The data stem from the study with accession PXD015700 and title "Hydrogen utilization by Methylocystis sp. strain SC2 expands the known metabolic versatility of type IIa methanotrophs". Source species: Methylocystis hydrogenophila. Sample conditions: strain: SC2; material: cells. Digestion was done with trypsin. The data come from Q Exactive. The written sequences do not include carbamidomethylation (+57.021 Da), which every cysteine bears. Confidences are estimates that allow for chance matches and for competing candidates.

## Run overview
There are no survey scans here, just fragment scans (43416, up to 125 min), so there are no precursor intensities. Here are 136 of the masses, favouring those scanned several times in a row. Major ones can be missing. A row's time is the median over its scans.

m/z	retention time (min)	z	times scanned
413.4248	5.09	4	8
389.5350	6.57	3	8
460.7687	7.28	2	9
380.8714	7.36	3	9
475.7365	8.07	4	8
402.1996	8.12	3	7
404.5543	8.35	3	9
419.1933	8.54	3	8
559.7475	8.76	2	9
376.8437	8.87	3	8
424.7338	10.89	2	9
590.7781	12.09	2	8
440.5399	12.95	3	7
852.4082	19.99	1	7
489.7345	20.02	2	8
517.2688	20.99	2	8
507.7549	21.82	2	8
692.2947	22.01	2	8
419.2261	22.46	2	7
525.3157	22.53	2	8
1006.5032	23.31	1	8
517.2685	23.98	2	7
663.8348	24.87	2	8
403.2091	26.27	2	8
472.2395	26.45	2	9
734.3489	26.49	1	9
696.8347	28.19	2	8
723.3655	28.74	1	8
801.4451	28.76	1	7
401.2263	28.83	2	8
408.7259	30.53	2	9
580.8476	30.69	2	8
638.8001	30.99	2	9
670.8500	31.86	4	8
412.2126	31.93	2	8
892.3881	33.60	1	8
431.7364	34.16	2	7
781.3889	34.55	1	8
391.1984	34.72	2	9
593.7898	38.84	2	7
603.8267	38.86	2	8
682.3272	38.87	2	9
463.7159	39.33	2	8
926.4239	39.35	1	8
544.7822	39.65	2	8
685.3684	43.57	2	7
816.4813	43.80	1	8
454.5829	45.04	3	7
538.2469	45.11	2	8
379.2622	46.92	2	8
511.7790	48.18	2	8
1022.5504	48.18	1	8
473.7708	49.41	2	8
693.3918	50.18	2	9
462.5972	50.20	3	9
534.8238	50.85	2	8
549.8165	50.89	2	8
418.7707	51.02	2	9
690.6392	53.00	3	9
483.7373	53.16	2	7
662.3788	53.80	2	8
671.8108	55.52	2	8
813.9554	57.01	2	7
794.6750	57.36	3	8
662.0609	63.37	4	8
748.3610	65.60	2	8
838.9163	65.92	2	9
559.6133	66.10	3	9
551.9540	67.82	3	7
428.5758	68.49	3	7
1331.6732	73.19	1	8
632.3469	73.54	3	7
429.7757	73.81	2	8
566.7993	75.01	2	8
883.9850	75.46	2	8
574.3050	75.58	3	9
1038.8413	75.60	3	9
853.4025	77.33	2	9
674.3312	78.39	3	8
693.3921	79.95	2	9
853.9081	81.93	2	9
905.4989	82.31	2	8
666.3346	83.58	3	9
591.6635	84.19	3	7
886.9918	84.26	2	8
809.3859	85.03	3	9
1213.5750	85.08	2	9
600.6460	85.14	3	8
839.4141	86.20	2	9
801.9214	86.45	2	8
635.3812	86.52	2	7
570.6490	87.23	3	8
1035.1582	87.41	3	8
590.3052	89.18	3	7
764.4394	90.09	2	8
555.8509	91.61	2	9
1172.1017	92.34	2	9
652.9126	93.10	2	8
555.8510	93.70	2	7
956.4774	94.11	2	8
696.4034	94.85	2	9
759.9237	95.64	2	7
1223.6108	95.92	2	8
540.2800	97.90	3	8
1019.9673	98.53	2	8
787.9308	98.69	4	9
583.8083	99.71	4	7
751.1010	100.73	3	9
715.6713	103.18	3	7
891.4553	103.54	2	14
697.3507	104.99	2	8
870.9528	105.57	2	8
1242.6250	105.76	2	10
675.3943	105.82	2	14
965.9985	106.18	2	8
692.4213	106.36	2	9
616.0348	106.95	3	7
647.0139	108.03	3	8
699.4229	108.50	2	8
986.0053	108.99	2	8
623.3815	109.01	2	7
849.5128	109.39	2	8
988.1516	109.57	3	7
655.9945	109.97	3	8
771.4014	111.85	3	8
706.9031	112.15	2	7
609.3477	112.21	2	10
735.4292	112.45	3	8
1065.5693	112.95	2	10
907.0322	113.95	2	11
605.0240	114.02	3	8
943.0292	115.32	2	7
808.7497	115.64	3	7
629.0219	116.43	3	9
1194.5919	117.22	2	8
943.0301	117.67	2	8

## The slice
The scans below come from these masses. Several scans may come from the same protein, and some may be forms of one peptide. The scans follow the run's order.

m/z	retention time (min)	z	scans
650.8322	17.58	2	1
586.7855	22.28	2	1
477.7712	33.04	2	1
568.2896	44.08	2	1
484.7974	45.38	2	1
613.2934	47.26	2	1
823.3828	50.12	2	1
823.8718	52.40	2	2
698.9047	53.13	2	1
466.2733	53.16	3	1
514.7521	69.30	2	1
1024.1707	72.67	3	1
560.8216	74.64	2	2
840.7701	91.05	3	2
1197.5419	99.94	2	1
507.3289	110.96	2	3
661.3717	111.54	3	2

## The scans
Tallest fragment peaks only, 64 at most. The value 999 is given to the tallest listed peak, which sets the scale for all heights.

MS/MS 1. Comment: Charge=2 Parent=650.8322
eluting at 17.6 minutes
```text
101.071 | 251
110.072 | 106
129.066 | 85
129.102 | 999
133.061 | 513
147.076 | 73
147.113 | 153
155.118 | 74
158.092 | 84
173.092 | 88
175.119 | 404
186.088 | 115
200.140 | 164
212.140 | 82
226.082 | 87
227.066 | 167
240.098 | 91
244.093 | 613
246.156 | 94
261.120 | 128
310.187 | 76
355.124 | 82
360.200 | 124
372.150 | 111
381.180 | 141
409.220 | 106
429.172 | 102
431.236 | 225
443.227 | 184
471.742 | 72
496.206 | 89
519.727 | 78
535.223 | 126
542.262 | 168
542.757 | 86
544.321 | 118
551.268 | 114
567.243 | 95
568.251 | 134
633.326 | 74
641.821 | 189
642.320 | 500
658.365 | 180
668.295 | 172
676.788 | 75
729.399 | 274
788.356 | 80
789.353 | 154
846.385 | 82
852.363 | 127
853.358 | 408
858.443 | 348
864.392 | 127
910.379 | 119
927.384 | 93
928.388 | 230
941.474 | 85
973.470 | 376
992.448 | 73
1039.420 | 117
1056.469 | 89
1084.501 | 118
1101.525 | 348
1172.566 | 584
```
Plausible peptides:
  KAQDEANLANAR, probability 99%
From: a variant or close relative of Efflux RND transporter periplasmic adaptor subunit (EHO51_02085, A0A3G8M2U3, Methylocystis rosea)
Peaks accounted for: [(175.119, "y1+"), (246.156, "y2+"), (360.200, "y3+"), (431.236, "y4+"), (544.321, "y5+"), (658.365, "y6+"), (729.399, "y7+"), (858.443, "y8+"), (973.470, "y9+"), (1101.525, "y10+"), (551.268, "y10++"), (1172.566, "y11+"), (200.140, "b2+"), (443.227, "b4+"), (941.474, "b9+"), (158.092, "y1-NH3+"), (1084.501, "y10-NH3+"), (542.262, "y10-H2O++"), (542.757, "y10-NH3++"), (310.187, "b3-H2O+"), (642.320, "parent-NH3++"), (186.088, "AN internal"), (244.093, "QD internal"), (101.071, "Q immonium")]

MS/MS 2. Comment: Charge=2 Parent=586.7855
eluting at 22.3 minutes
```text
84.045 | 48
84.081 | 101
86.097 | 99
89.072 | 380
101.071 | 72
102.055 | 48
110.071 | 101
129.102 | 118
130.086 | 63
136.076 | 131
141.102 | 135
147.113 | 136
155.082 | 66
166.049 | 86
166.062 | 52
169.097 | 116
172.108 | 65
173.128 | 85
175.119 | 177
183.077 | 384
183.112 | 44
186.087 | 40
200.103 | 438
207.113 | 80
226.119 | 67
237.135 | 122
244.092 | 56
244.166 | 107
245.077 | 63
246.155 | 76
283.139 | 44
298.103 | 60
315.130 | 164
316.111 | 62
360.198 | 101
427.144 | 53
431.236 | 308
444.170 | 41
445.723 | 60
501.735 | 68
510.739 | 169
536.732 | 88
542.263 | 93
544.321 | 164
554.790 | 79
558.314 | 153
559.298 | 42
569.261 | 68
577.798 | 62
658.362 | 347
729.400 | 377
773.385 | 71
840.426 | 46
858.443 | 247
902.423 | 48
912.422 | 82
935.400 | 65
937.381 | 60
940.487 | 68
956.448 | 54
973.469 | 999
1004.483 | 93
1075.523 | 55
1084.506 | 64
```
Against scan 1, the neutral mass is about 128.09 Da lighter. Recurring here: that scan's y2+, y3+, y4+, y5+, y6+, y7+, y8+ and y9+. Shifted by that mass: scan 1's b4+ to 315.130 (b3+ here).
Plausible peptides:
  AQDEANLANAR, probability 99%
From: Efflux RND transporter periplasmic adaptor subunit (EHO51_02085, A0A3G8M2U3, Methylocystis rosea)
Peaks accounted for: [(175.119, "y1+"), (246.155, "y2+"), (360.198, "y3+"), (431.236, "y4+"), (544.321, "y5+"), (658.362, "y6+"), (729.400, "y7+"), (858.443, "y8+"), (973.469, "y9+"), (200.103, "b2+"), (315.130, "b3+"), (444.170, "b4+"), (840.426, "y8-H2O+"), (956.448, "y9-NH3+"), (1084.506, "y10-NH3+"), (542.263, "y10-H2O++"), (183.077, "b2-NH3+"), (298.103, "b3-NH3+"), (427.144, "b4-NH3+"), (172.108, "a2+"), (186.087, "AN internal"), (244.092, "QD internal"), (245.077, "DE internal"), (84.045, "E-H2O immonium"), (86.097, "L/I immonium"), (101.071, "Q immonium"), (102.055, "E immonium")]

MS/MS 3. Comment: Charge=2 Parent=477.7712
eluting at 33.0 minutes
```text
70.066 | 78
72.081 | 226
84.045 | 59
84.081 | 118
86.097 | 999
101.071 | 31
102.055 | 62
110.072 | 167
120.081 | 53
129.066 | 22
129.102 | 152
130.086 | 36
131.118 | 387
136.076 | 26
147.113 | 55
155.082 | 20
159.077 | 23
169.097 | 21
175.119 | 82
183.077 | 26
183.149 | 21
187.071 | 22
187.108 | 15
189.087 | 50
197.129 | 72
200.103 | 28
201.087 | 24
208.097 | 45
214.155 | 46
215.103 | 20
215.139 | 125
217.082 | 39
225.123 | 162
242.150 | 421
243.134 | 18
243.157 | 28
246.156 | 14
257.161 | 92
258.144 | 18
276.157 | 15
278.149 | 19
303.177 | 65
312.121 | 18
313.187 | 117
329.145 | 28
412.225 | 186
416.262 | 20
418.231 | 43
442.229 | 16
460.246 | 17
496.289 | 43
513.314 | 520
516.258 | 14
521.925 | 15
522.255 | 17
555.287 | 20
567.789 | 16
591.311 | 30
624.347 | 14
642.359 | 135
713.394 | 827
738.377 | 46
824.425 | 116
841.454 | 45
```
Plausible peptides:
  LQAEPLGAR, probability 99%
From: PepSY domain-containing protein (F7D13_05760, A0ABX6EFV7, Methylocystis rosea)
Peaks accounted for: [(175.119, "y1+"), (246.156, "y2+"), (303.177, "y3+"), (416.262, "y4+"), (513.314, "y5+"), (257.161, "y5++"), (642.359, "y6+"), (713.394, "y7+"), (841.454, "y8+"), (242.150, "b2+"), (313.187, "b3+"), (442.229, "b4+"), (496.289, "y5-NH3+"), (624.347, "y6-H2O+"), (824.425, "y8-NH3+"), (412.225, "y8-H2O++"), (225.123, "b2-NH3+"), (522.255, "b5-NH3+"), (214.155, "a2+"), (129.066, "GA internal"), (183.077, "AE-H2O internal"), (200.103, "QA internal"), (201.087, "AE internal"), (329.145, "QAE internal"), (70.066, "P immonium"), (84.045, "E-H2O immonium"), (86.097, "L/I immonium"), (101.071, "Q immonium"), (102.055, "E immonium")]

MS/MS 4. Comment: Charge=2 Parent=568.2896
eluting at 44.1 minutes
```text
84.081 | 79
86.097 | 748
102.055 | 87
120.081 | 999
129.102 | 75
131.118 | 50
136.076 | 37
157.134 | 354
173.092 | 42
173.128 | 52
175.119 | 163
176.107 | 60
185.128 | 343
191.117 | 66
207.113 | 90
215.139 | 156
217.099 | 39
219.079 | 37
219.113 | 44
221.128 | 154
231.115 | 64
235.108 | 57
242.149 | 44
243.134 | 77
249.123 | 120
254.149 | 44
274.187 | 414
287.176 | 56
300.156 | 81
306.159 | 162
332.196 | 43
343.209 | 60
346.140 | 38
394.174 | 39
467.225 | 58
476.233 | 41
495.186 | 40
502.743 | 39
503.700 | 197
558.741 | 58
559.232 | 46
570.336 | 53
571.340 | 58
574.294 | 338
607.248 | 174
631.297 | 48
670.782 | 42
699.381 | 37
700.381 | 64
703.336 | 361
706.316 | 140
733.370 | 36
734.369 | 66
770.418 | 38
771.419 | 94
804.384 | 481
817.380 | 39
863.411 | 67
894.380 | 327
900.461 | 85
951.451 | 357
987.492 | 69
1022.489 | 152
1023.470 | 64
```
Plausible peptides:
  LAFTEGQDVR, probability 99%
From: Efflux RND transporter periplasmic adaptor subunit (EHO51_02085, A0A3G8M2U3, Methylocystis rosea)
Peaks accounted for: [(175.119, "y1+"), (274.187, "y2+"), (574.294, "y5+"), (703.336, "y6+"), (804.384, "y7+"), (951.451, "y8+"), (476.233, "y8++"), (1022.489, "y9+"), (185.128, "b2+"), (332.196, "b3+"), (467.225, "y8-H2O++"), (502.743, "y9-H2O++"), (157.134, "a2+"), (191.117, "AF-CO internal"), (219.113, "AF internal"), (221.128, "FT-CO internal"), (249.123, "FT internal"), (86.097, "L/I immonium"), (102.055, "E immonium"), (120.081, "F immonium")]

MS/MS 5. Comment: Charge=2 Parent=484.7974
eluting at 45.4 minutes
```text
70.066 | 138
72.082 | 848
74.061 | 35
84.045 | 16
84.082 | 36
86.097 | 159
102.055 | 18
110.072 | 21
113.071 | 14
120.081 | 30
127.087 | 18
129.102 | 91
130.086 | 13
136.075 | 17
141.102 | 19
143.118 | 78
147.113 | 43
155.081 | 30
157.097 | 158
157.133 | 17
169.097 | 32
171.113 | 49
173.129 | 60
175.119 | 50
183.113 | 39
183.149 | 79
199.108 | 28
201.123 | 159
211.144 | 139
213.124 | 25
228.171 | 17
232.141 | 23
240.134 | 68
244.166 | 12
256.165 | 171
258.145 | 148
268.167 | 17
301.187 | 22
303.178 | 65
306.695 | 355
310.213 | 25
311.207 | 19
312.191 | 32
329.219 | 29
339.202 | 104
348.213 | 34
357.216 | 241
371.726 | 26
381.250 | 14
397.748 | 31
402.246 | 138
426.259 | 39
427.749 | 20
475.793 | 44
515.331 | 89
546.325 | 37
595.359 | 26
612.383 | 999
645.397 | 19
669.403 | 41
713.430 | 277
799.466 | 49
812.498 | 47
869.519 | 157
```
Plausible peptides:
  VGVTPLNLR, probability 99%
From: Uncharacterized protein (LMG27198_45810, A0A9W6LUK9, Methylocystis echinoides)
Peaks accounted for: [(175.119, "y1+"), (402.246, "y3+"), (515.331, "y4+"), (612.383, "y5+"), (306.695, "y5++"), (713.430, "y6+"), (812.498, "y7+"), (869.519, "y8+"), (157.097, "b2+"), (256.165, "b3+"), (357.216, "b4+"), (595.359, "y5-NH3+"), (348.213, "y6-H2O++"), (397.748, "y7-H2O++"), (426.259, "y8-H2O++"), (339.202, "b4-H2O+"), (129.102, "a2+"), (228.171, "a3+"), (329.219, "a4+"), (475.793, "parent-H2O++"), (171.113, "TP-CO internal"), (173.129, "VT-CO internal"), (183.113, "VT-H2O internal"), (183.149, "PL-CO internal"), (199.108, "TP internal"), (201.123, "VT internal"), (211.144, "PL internal"), (240.134, "GVT-H2O internal"), (258.145, "GVT internal"), (312.191, "TPL internal"), (70.066, "P immonium"), (72.082, "V immonium"), (74.061, "T immonium"), (86.097, "L/I immonium")]

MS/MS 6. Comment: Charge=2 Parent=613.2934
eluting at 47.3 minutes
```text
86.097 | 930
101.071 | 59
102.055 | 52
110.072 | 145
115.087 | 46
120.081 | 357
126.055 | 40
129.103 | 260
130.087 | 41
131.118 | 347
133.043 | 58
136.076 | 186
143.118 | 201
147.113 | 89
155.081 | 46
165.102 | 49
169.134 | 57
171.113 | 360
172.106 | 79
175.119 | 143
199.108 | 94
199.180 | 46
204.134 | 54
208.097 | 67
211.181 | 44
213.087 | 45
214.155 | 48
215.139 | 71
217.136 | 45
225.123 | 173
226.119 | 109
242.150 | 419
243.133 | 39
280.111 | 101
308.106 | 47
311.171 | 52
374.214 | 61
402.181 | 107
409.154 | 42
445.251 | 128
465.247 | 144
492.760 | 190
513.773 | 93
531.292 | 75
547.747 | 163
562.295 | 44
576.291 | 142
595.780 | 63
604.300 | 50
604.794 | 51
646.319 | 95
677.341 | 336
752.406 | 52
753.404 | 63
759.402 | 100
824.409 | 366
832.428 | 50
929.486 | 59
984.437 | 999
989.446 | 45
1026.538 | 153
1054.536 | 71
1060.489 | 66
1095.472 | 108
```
Plausible peptides:
  LQCFTMAQAR, probability 99%
From: PepSY domain-containing protein (F7D13_05760, A0ABX6EFV7, Methylocystis rosea)
Peaks accounted for: [(175.119, "y1+"), (374.214, "y3+"), (445.251, "y4+"), (576.291, "y5+"), (677.341, "y6+"), (824.409, "y7+"), (984.437, "y8+"), (242.150, "b2+"), (402.181, "b3+"), (1095.472, "y9-NH3+"), (547.747, "y9-H2O++"), (225.123, "b2-NH3+"), (214.155, "a2+"), (280.111, "CF-CO internal"), (308.106, "CF internal"), (409.154, "CFT internal"), (86.097, "L/I immonium"), (101.071, "Q immonium"), (120.081, "F immonium"), (133.043, "C(cam) immonium")]

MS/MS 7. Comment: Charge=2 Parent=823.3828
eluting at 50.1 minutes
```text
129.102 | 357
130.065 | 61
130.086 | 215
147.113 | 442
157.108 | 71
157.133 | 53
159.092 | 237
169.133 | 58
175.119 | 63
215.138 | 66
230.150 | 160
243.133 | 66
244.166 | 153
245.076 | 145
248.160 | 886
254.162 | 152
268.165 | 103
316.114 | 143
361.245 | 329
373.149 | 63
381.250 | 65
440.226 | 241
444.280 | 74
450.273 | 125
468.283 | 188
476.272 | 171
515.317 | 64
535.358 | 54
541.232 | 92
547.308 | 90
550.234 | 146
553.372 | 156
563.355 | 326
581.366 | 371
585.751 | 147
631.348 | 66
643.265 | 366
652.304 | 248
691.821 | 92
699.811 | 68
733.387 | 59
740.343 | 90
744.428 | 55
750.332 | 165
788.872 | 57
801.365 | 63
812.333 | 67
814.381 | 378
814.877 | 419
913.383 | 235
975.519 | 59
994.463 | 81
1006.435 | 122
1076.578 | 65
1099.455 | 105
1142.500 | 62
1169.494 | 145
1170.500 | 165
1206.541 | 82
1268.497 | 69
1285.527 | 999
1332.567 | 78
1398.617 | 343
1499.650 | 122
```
Plausible peptides: unidentified

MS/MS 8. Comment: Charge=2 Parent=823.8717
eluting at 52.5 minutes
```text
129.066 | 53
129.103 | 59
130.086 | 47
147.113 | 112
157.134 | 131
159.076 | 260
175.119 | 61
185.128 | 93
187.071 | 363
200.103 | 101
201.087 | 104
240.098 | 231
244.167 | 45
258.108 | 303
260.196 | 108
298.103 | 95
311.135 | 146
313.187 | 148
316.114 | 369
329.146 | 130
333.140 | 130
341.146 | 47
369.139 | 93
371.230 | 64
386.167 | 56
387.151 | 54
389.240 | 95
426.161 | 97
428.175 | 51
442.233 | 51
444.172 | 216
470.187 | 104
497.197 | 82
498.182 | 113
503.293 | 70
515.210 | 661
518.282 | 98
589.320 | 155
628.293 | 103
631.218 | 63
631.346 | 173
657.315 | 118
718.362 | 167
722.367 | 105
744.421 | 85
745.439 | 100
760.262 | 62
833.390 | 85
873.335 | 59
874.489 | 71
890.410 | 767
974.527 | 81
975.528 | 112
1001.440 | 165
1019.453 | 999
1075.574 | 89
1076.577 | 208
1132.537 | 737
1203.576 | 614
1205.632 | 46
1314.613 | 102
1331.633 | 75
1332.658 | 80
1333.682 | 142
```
Plausible peptides:
  DAEQAIEGDEAEELK, probability 99%
From: Uncharacterized protein (F7D13_10975, A0ABX6EIN4, Methylocystis rosea)
Peaks accounted for: [(147.113, "y1+"), (260.196, "y2+"), (389.240, "y3+"), (518.282, "y4+"), (589.320, "y5+"), (718.362, "y6+"), (833.390, "y7+"), (890.410, "y8+"), (1019.453, "y9+"), (1132.537, "y10+"), (1203.576, "y11+"), (1331.633, "y12+"), (187.071, "b2+"), (316.114, "b3+"), (444.172, "b4+"), (515.210, "b5+"), (628.293, "b6+"), (129.103, "y1-H2O+"), (130.086, "y1-NH3+"), (371.230, "y3-H2O+"), (1001.440, "y9-H2O+"), (1314.613, "y12-NH3+"), (657.315, "y12-H2O++"), (298.103, "b3-H2O+"), (426.161, "b4-H2O+"), (497.197, "b5-H2O+"), (498.182, "b5-NH3+"), (159.076, "a2+"), (200.103, "QA internal"), (201.087, "AE internal"), (240.098, "EQ-H2O internal"), (258.108, "EQ internal"), (311.135, "AEQ-H2O internal"), (329.146, "AEQ internal")]
Likely interfering peptide: AIQEQTTELGASIQR [z=2] - y1+ 175.119, b2+ 185.128, b3+ 313.187, b4+ 442.233, y4+ 503.293, y9+ 974.527, y10+ 1075.574

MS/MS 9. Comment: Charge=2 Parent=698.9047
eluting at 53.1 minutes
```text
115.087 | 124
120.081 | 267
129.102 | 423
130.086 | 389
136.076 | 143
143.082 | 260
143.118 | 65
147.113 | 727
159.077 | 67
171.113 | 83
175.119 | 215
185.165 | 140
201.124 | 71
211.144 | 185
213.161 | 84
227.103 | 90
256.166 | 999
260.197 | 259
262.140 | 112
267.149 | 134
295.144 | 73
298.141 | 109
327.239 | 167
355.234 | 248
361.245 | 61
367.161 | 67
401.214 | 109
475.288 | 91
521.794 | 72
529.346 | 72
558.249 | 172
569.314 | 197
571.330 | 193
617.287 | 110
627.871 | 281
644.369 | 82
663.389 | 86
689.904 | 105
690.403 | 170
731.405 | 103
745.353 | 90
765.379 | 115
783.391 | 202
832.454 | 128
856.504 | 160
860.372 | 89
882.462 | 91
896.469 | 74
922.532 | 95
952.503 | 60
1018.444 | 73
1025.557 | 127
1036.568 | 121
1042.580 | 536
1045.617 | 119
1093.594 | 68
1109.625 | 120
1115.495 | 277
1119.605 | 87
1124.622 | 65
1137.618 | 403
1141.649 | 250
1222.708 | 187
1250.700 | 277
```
Plausible peptides:
  AALVWRPQNTIK, probability 99%
From: Probable transcriptional regulatory protein LMG27198_03830 (LMG27198_03830, A0A9W6GQY7, Methylocystis echinoides)
Peaks accounted for: [(147.113, "y1+"), (260.197, "y2+"), (361.245, "y3+"), (475.288, "y4+"), (856.504, "y7+"), (1042.580, "y8+"), (521.794, "y8++"), (1141.649, "y9+"), (571.330, "y9++"), (627.871, "y10++"), (663.389, "y11++"), (143.082, "b2+"), (256.166, "b3+"), (355.234, "b4+"), (922.532, "b8+"), (1036.568, "b9+"), (1137.618, "b10+"), (569.314, "b10++"), (1250.700, "b11+"), (129.102, "y1-H2O+"), (130.086, "y1-NH3+"), (1025.557, "y8-NH3+"), (1124.622, "y9-NH3+"), (1119.605, "b10-H2O+"), (115.087, "a2+"), (327.239, "a4+"), (1109.625, "a10+"), (1222.708, "a11+"), (689.904, "parent-H2O++"), (185.165, "LV-CO internal"), (213.161, "LV internal"), (690.403, "parent-H2O++ iso1")]
Likely interfering peptide: AVLATHNETATGVTSDIAAVR [z=3] - b2+ 171.113, y1+ 175.119, y5+ 529.346, y6+ 644.369, y7+ 731.405, y8+ 832.454

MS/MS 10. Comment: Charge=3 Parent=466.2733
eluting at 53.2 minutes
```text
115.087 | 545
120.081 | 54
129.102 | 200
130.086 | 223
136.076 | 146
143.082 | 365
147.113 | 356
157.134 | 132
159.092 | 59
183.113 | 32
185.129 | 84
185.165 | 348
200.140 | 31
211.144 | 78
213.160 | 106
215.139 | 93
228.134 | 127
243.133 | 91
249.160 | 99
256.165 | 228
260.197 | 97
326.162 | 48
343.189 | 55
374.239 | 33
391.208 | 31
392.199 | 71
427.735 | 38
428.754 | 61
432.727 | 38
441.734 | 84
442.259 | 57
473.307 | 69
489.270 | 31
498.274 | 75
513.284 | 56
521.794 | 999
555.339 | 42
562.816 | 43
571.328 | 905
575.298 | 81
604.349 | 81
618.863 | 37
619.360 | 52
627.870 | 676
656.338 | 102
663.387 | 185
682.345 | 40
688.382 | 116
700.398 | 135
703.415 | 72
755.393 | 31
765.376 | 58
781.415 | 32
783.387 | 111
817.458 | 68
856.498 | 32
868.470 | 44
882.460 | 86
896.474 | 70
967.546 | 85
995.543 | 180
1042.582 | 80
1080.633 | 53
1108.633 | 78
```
The same neutral mass as scan 9, in a different charge state and at about the same time. Recurring here: scan 9's y1+, y2+, y7+, y8+, y8++, y9++, y10++ and y11++.
Plausible peptides:
  AALVWRPQNTIK, probability 99%
From: Probable transcriptional regulatory protein LMG27198_03830 (LMG27198_03830, A0A9W6GQY7, Methylocystis echinoides)
Peaks accounted for: [(147.113, "y1+"), (260.197, "y2+"), (700.398, "y6+"), (856.498, "y7+"), (428.754, "y7++"), (1042.582, "y8+"), (521.794, "y8++"), (571.328, "y9++"), (627.870, "y10++"), (663.387, "y11++"), (143.082, "b2+"), (256.165, "b3+"), (129.102, "y1-H2O+"), (130.086, "y1-NH3+"), (513.284, "y8-NH3++"), (562.816, "y9-NH3++"), (618.863, "y10-H2O++"), (619.360, "y10-NH3++"), (115.087, "a2+"), (157.134, "AL-CO internal"), (185.129, "AL internal"), (185.165, "LV-CO internal"), (213.160, "LV internal"), (215.139, "TI internal"), (343.189, "WR internal"), (442.259, "VWR internal"), (555.339, "LVWR internal"), (159.092, "W immonium")]

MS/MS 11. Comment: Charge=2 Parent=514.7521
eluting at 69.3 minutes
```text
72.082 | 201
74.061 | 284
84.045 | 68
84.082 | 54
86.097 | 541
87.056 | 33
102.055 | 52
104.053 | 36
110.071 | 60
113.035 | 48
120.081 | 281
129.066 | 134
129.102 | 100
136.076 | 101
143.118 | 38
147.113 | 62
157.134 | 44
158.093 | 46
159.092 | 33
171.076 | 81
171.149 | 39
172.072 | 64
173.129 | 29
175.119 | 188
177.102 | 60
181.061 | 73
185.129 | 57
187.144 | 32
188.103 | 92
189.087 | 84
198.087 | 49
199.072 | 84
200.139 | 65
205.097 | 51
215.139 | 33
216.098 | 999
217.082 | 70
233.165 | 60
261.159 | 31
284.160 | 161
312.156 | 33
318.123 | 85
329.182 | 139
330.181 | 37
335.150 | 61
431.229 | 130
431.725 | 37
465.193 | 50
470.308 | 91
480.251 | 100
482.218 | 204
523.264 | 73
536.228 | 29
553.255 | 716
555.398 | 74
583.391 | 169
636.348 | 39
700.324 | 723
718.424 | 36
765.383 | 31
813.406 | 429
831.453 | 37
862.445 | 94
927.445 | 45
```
Plausible peptides: unassigned

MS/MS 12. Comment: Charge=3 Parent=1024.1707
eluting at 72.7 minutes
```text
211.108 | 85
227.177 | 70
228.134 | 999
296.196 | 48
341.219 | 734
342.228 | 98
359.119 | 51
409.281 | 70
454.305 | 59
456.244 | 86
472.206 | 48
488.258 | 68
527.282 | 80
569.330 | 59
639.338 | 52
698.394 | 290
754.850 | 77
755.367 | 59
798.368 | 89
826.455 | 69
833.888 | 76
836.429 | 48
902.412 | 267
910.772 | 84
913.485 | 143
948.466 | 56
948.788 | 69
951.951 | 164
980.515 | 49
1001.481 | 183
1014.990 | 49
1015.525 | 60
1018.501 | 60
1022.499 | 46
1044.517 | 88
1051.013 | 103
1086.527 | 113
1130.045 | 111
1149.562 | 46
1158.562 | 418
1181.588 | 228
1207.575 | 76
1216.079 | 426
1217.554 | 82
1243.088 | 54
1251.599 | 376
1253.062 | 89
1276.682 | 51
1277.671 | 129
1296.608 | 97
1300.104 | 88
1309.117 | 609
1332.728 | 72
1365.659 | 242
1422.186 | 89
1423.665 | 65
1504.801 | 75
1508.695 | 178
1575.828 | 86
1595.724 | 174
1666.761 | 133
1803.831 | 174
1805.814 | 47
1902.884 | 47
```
Plausible peptides: unidentified

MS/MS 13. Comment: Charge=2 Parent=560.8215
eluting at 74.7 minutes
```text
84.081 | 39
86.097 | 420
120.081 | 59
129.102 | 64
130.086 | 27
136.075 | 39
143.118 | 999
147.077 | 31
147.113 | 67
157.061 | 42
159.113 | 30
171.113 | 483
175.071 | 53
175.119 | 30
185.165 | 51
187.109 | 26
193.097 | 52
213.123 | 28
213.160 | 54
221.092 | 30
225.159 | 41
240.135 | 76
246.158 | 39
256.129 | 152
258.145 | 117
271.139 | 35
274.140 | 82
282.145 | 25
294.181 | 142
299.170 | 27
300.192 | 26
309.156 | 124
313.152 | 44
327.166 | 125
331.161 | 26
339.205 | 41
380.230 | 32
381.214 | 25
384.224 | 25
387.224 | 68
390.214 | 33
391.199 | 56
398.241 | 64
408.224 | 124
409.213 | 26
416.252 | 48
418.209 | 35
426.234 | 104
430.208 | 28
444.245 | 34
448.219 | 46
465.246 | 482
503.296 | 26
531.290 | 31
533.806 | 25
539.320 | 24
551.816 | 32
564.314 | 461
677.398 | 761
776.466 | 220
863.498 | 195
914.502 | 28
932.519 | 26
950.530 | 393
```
Plausible peptides: no peptide assigned

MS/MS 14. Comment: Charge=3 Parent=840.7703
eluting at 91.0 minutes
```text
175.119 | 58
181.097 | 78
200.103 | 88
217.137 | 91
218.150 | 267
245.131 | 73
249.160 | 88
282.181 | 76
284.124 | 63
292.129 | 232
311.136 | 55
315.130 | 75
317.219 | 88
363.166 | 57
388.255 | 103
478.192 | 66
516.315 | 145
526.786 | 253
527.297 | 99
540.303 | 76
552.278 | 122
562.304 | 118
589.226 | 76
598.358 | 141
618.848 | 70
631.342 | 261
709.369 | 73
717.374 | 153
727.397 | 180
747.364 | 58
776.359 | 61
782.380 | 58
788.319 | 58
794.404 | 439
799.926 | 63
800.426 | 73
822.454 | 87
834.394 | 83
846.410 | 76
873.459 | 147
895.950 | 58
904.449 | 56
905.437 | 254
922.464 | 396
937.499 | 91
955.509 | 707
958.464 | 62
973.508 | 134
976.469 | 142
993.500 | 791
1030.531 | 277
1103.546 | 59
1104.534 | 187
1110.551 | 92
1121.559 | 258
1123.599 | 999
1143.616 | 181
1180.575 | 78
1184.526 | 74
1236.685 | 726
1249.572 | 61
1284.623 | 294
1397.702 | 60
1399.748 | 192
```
Plausible peptides:
  KGDILAEIDPALYQAQYDQAVAK, probability 99%
From: Efflux RND transporter periplasmic adaptor subunit (EHO51_02085, A0A3G8M2U3, Methylocystis rosea)
Peaks accounted for: [(218.150, "y2+"), (317.219, "y3+"), (388.255, "y4+"), (516.315, "y5+"), (631.342, "y6+"), (794.404, "y7+"), (922.464, "y8+"), (993.500, "y9+"), (1121.559, "y10+"), (1284.623, "y11+"), (1397.702, "y12+"), (598.358, "b6+"), (727.397, "b7+"), (955.509, "b9+"), (526.786, "b10++"), (1123.599, "b11+"), (562.304, "b11++"), (1236.685, "b12+"), (618.848, "b12++"), (1399.748, "b13+"), (799.926, "b15++"), (904.449, "y8-H2O+"), (905.437, "y8-NH3+"), (976.469, "y9-NH3+"), (1103.546, "y10-H2O+"), (1104.534, "y10-NH3+"), (552.278, "y10-H2O++"), (284.124, "b3-NH3+"), (937.499, "b9-H2O+"), (200.103, "QA internal"), (282.181, "PAL internal"), (292.129, "YQ internal"), (315.130, "DQA internal"), (363.166, "YQA internal"), (478.192, "AQYD internal"), (800.426, "b15++ iso1")]

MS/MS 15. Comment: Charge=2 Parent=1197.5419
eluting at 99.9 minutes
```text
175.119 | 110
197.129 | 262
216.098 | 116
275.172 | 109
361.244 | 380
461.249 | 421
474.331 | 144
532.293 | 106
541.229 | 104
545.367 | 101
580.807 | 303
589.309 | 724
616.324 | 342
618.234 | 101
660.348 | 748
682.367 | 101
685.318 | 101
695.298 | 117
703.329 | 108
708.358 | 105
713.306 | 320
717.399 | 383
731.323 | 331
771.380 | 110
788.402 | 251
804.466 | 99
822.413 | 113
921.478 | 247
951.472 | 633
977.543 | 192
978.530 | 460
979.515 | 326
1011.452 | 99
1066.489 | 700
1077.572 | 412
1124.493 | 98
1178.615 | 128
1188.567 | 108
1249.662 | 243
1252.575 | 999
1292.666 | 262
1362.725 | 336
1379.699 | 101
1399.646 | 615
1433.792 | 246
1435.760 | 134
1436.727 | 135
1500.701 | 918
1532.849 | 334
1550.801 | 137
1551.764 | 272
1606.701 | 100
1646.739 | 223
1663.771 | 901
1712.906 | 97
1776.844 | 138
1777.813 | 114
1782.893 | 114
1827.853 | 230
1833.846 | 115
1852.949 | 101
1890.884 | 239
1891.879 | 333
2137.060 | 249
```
Plausible peptides:
  ATSDEGGLYTFWDYQAGAWQK, probability 90%
From: Exodeoxyribonuclease III (xth, A0A3G8M999, Methylocystis rosea)
Peaks accounted for: [(275.172, "y2+"), (461.249, "y3+"), (532.293, "y4+"), (589.309, "y5+"), (660.348, "y6+"), (788.402, "y7+"), (951.472, "y8+"), (1066.489, "y9+"), (1252.575, "y10+"), (1399.646, "y11+"), (1500.701, "y12+"), (1663.771, "y13+"), (1776.844, "y14+"), (1833.846, "y15+"), (1890.884, "y16+"), (618.234, "b7+"), (731.323, "b8+"), (1606.701, "b14+"), (771.380, "y7-NH3+"), (1646.739, "y13-NH3+"), (713.306, "b8-H2O+"), (1124.493, "b11-H2O+"), (703.329, "a8+"), (1891.879, "y16+ iso1")]

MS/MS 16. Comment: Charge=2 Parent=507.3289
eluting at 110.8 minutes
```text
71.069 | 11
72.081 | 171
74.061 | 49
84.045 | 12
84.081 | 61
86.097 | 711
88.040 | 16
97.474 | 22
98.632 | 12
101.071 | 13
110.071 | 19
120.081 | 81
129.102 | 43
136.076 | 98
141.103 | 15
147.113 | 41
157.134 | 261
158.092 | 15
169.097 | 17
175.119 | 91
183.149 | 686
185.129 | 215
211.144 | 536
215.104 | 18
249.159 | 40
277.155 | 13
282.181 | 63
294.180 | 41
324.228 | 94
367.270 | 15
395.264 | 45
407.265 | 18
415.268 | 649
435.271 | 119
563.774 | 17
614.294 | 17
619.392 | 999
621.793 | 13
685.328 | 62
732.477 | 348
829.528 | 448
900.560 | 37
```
Plausible peptides:
  LAPLLAFLR, probability 99%
From: Exodeoxyribonuclease III (xth, A0A3G8M999, Methylocystis rosea)
Peaks accounted for: [(175.119, "y1+"), (435.271, "y3+"), (619.392, "y5+"), (732.477, "y6+"), (829.528, "y7+"), (415.268, "y7++"), (900.560, "y8+"), (185.129, "b2+"), (282.181, "b3+"), (395.264, "b4+"), (158.092, "y1-NH3+"), (157.134, "a2+"), (367.270, "a4+"), (141.103, "AP-CO internal"), (169.097, "AP internal"), (183.149, "PL-CO internal"), (211.144, "PL internal"), (324.228, "PLL internal"), (86.097, "L/I immonium"), (120.081, "F immonium")]

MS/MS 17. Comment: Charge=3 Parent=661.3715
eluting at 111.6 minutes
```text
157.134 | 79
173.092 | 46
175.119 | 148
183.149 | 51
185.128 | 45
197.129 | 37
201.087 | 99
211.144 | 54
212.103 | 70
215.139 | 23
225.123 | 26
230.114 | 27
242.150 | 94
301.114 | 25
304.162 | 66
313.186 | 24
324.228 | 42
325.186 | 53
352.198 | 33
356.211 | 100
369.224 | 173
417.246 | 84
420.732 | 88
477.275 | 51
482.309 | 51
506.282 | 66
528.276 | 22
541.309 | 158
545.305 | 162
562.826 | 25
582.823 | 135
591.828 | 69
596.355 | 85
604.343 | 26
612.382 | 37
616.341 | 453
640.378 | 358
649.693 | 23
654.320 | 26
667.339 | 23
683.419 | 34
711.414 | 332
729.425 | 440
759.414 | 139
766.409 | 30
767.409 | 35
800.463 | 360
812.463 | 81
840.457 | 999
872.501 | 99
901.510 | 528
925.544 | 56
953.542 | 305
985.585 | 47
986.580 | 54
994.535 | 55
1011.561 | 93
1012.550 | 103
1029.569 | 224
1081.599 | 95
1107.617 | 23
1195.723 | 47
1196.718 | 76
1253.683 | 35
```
Plausible peptides:
  RLEAAVAELQTALAQLER, probability 99%
From: DUF4164 family protein (EHO51_14060, A0A3G8M785, Methylocystis rosea)
Peaks accounted for: [(175.119, "y1+"), (304.162, "y2+"), (417.246, "y3+"), (545.305, "y4+"), (616.341, "y5+"), (729.425, "y6+"), (800.463, "y7+"), (901.510, "y8+"), (1029.569, "y9+"), (541.309, "b5+"), (640.378, "b6+"), (711.414, "b7+"), (356.211, "b7++"), (840.457, "b8+"), (420.732, "b8++"), (953.542, "b9+"), (477.275, "b9++"), (1081.599, "b10+"), (591.828, "b11++"), (1253.683, "b12+"), (528.276, "y4-NH3+"), (1011.561, "y9-H2O+"), (1012.550, "y9-NH3+"), (506.282, "y9-H2O++"), (562.826, "y10-H2O++"), (582.823, "b11-H2O++"), (612.382, "a6+"), (683.419, "a7+"), (812.463, "a8+"), (925.544, "a9+"), (173.092, "TA internal"), (201.087, "EA internal"), (212.103, "QT-H2O internal"), (230.114, "QT internal"), (242.150, "LQ internal"), (313.186, "LAQ internal")]
Likely interfering peptide: AINDAVSIPIIIYNIPPR [z=3] - b2+ 185.128, y3+ 369.224, y4+ 482.309, y5+ 596.355, y6+ 759.414, y7+ 872.501, y8+ 985.585, y10+ 1195.723

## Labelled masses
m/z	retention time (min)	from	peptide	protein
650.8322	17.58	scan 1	KAQDEANLANAR	a variant or close relative of Efflux RND transporter periplasmic adaptor subunit (A0A3G8M2U3)
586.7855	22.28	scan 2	AQDEANLANAR	Efflux RND transporter periplasmic adaptor subunit (A0A3G8M2U3)
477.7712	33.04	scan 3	LQAEPLGAR	PepSY domain-containing protein (A0ABX6EFV7)
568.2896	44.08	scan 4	LAFTEGQDVR	Efflux RND transporter periplasmic adaptor subunit (A0A3G8M2U3)
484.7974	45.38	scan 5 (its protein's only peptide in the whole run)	VGVTPLNLR	Uncharacterized protein (A0A9W6LUK9) (rests on one peptide)
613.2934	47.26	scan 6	LQCFTMAQAR	PepSY domain-containing protein (A0ABX6EFV7)
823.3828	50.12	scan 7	unlabelled	-
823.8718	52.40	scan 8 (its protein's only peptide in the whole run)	DAEQAIEGDEAEELK	Uncharacterized protein (A0ABX6EIN4) (rests on one peptide)
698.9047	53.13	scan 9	AALVWRPQNTIK	Probable transcriptional regulatory protein LMG27198_03830 (A0A9W6GQY7)
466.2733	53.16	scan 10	AALVWRPQNTIK	Probable transcriptional regulatory protein LMG27198_03830 (A0A9W6GQY7)
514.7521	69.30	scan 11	unlabelled	-
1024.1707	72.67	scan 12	unlabelled	-
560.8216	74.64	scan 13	unlabelled	-
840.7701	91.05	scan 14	KGDILAEIDPALYQAQYDQAVAK	Efflux RND transporter periplasmic adaptor subunit (A0A3G8M2U3)
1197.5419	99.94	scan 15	ATSDEGGLYTFWDYQAGAWQK	xth
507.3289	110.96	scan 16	LAPLLAFLR	xth
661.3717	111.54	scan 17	RLEAAVAELQTALAQLER	DUF4164 family protein (A0A3G8M785)

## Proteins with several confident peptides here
- Scans 1, 2, 4 and 14: 4 peptides of Efflux RND transporter periplasmic adaptor subunit (EHO51_02085, A0A3G8M2U3, Methylocystis rosea) or of its close relatives.
- Scans 3 and 6: 2 peptides of PepSY domain-containing protein (F7D13_05760, A0ABX6EFV7, Methylocystis rosea). These scans cover residues 38-47 and 69-77 of its 122 residues.
- Scans 15 and 16: 2 peptides of Exodeoxyribonuclease III (xth, A0A3G8M999, Methylocystis rosea). These scans cover residues 15-23 and 195-215 of its 261 residues.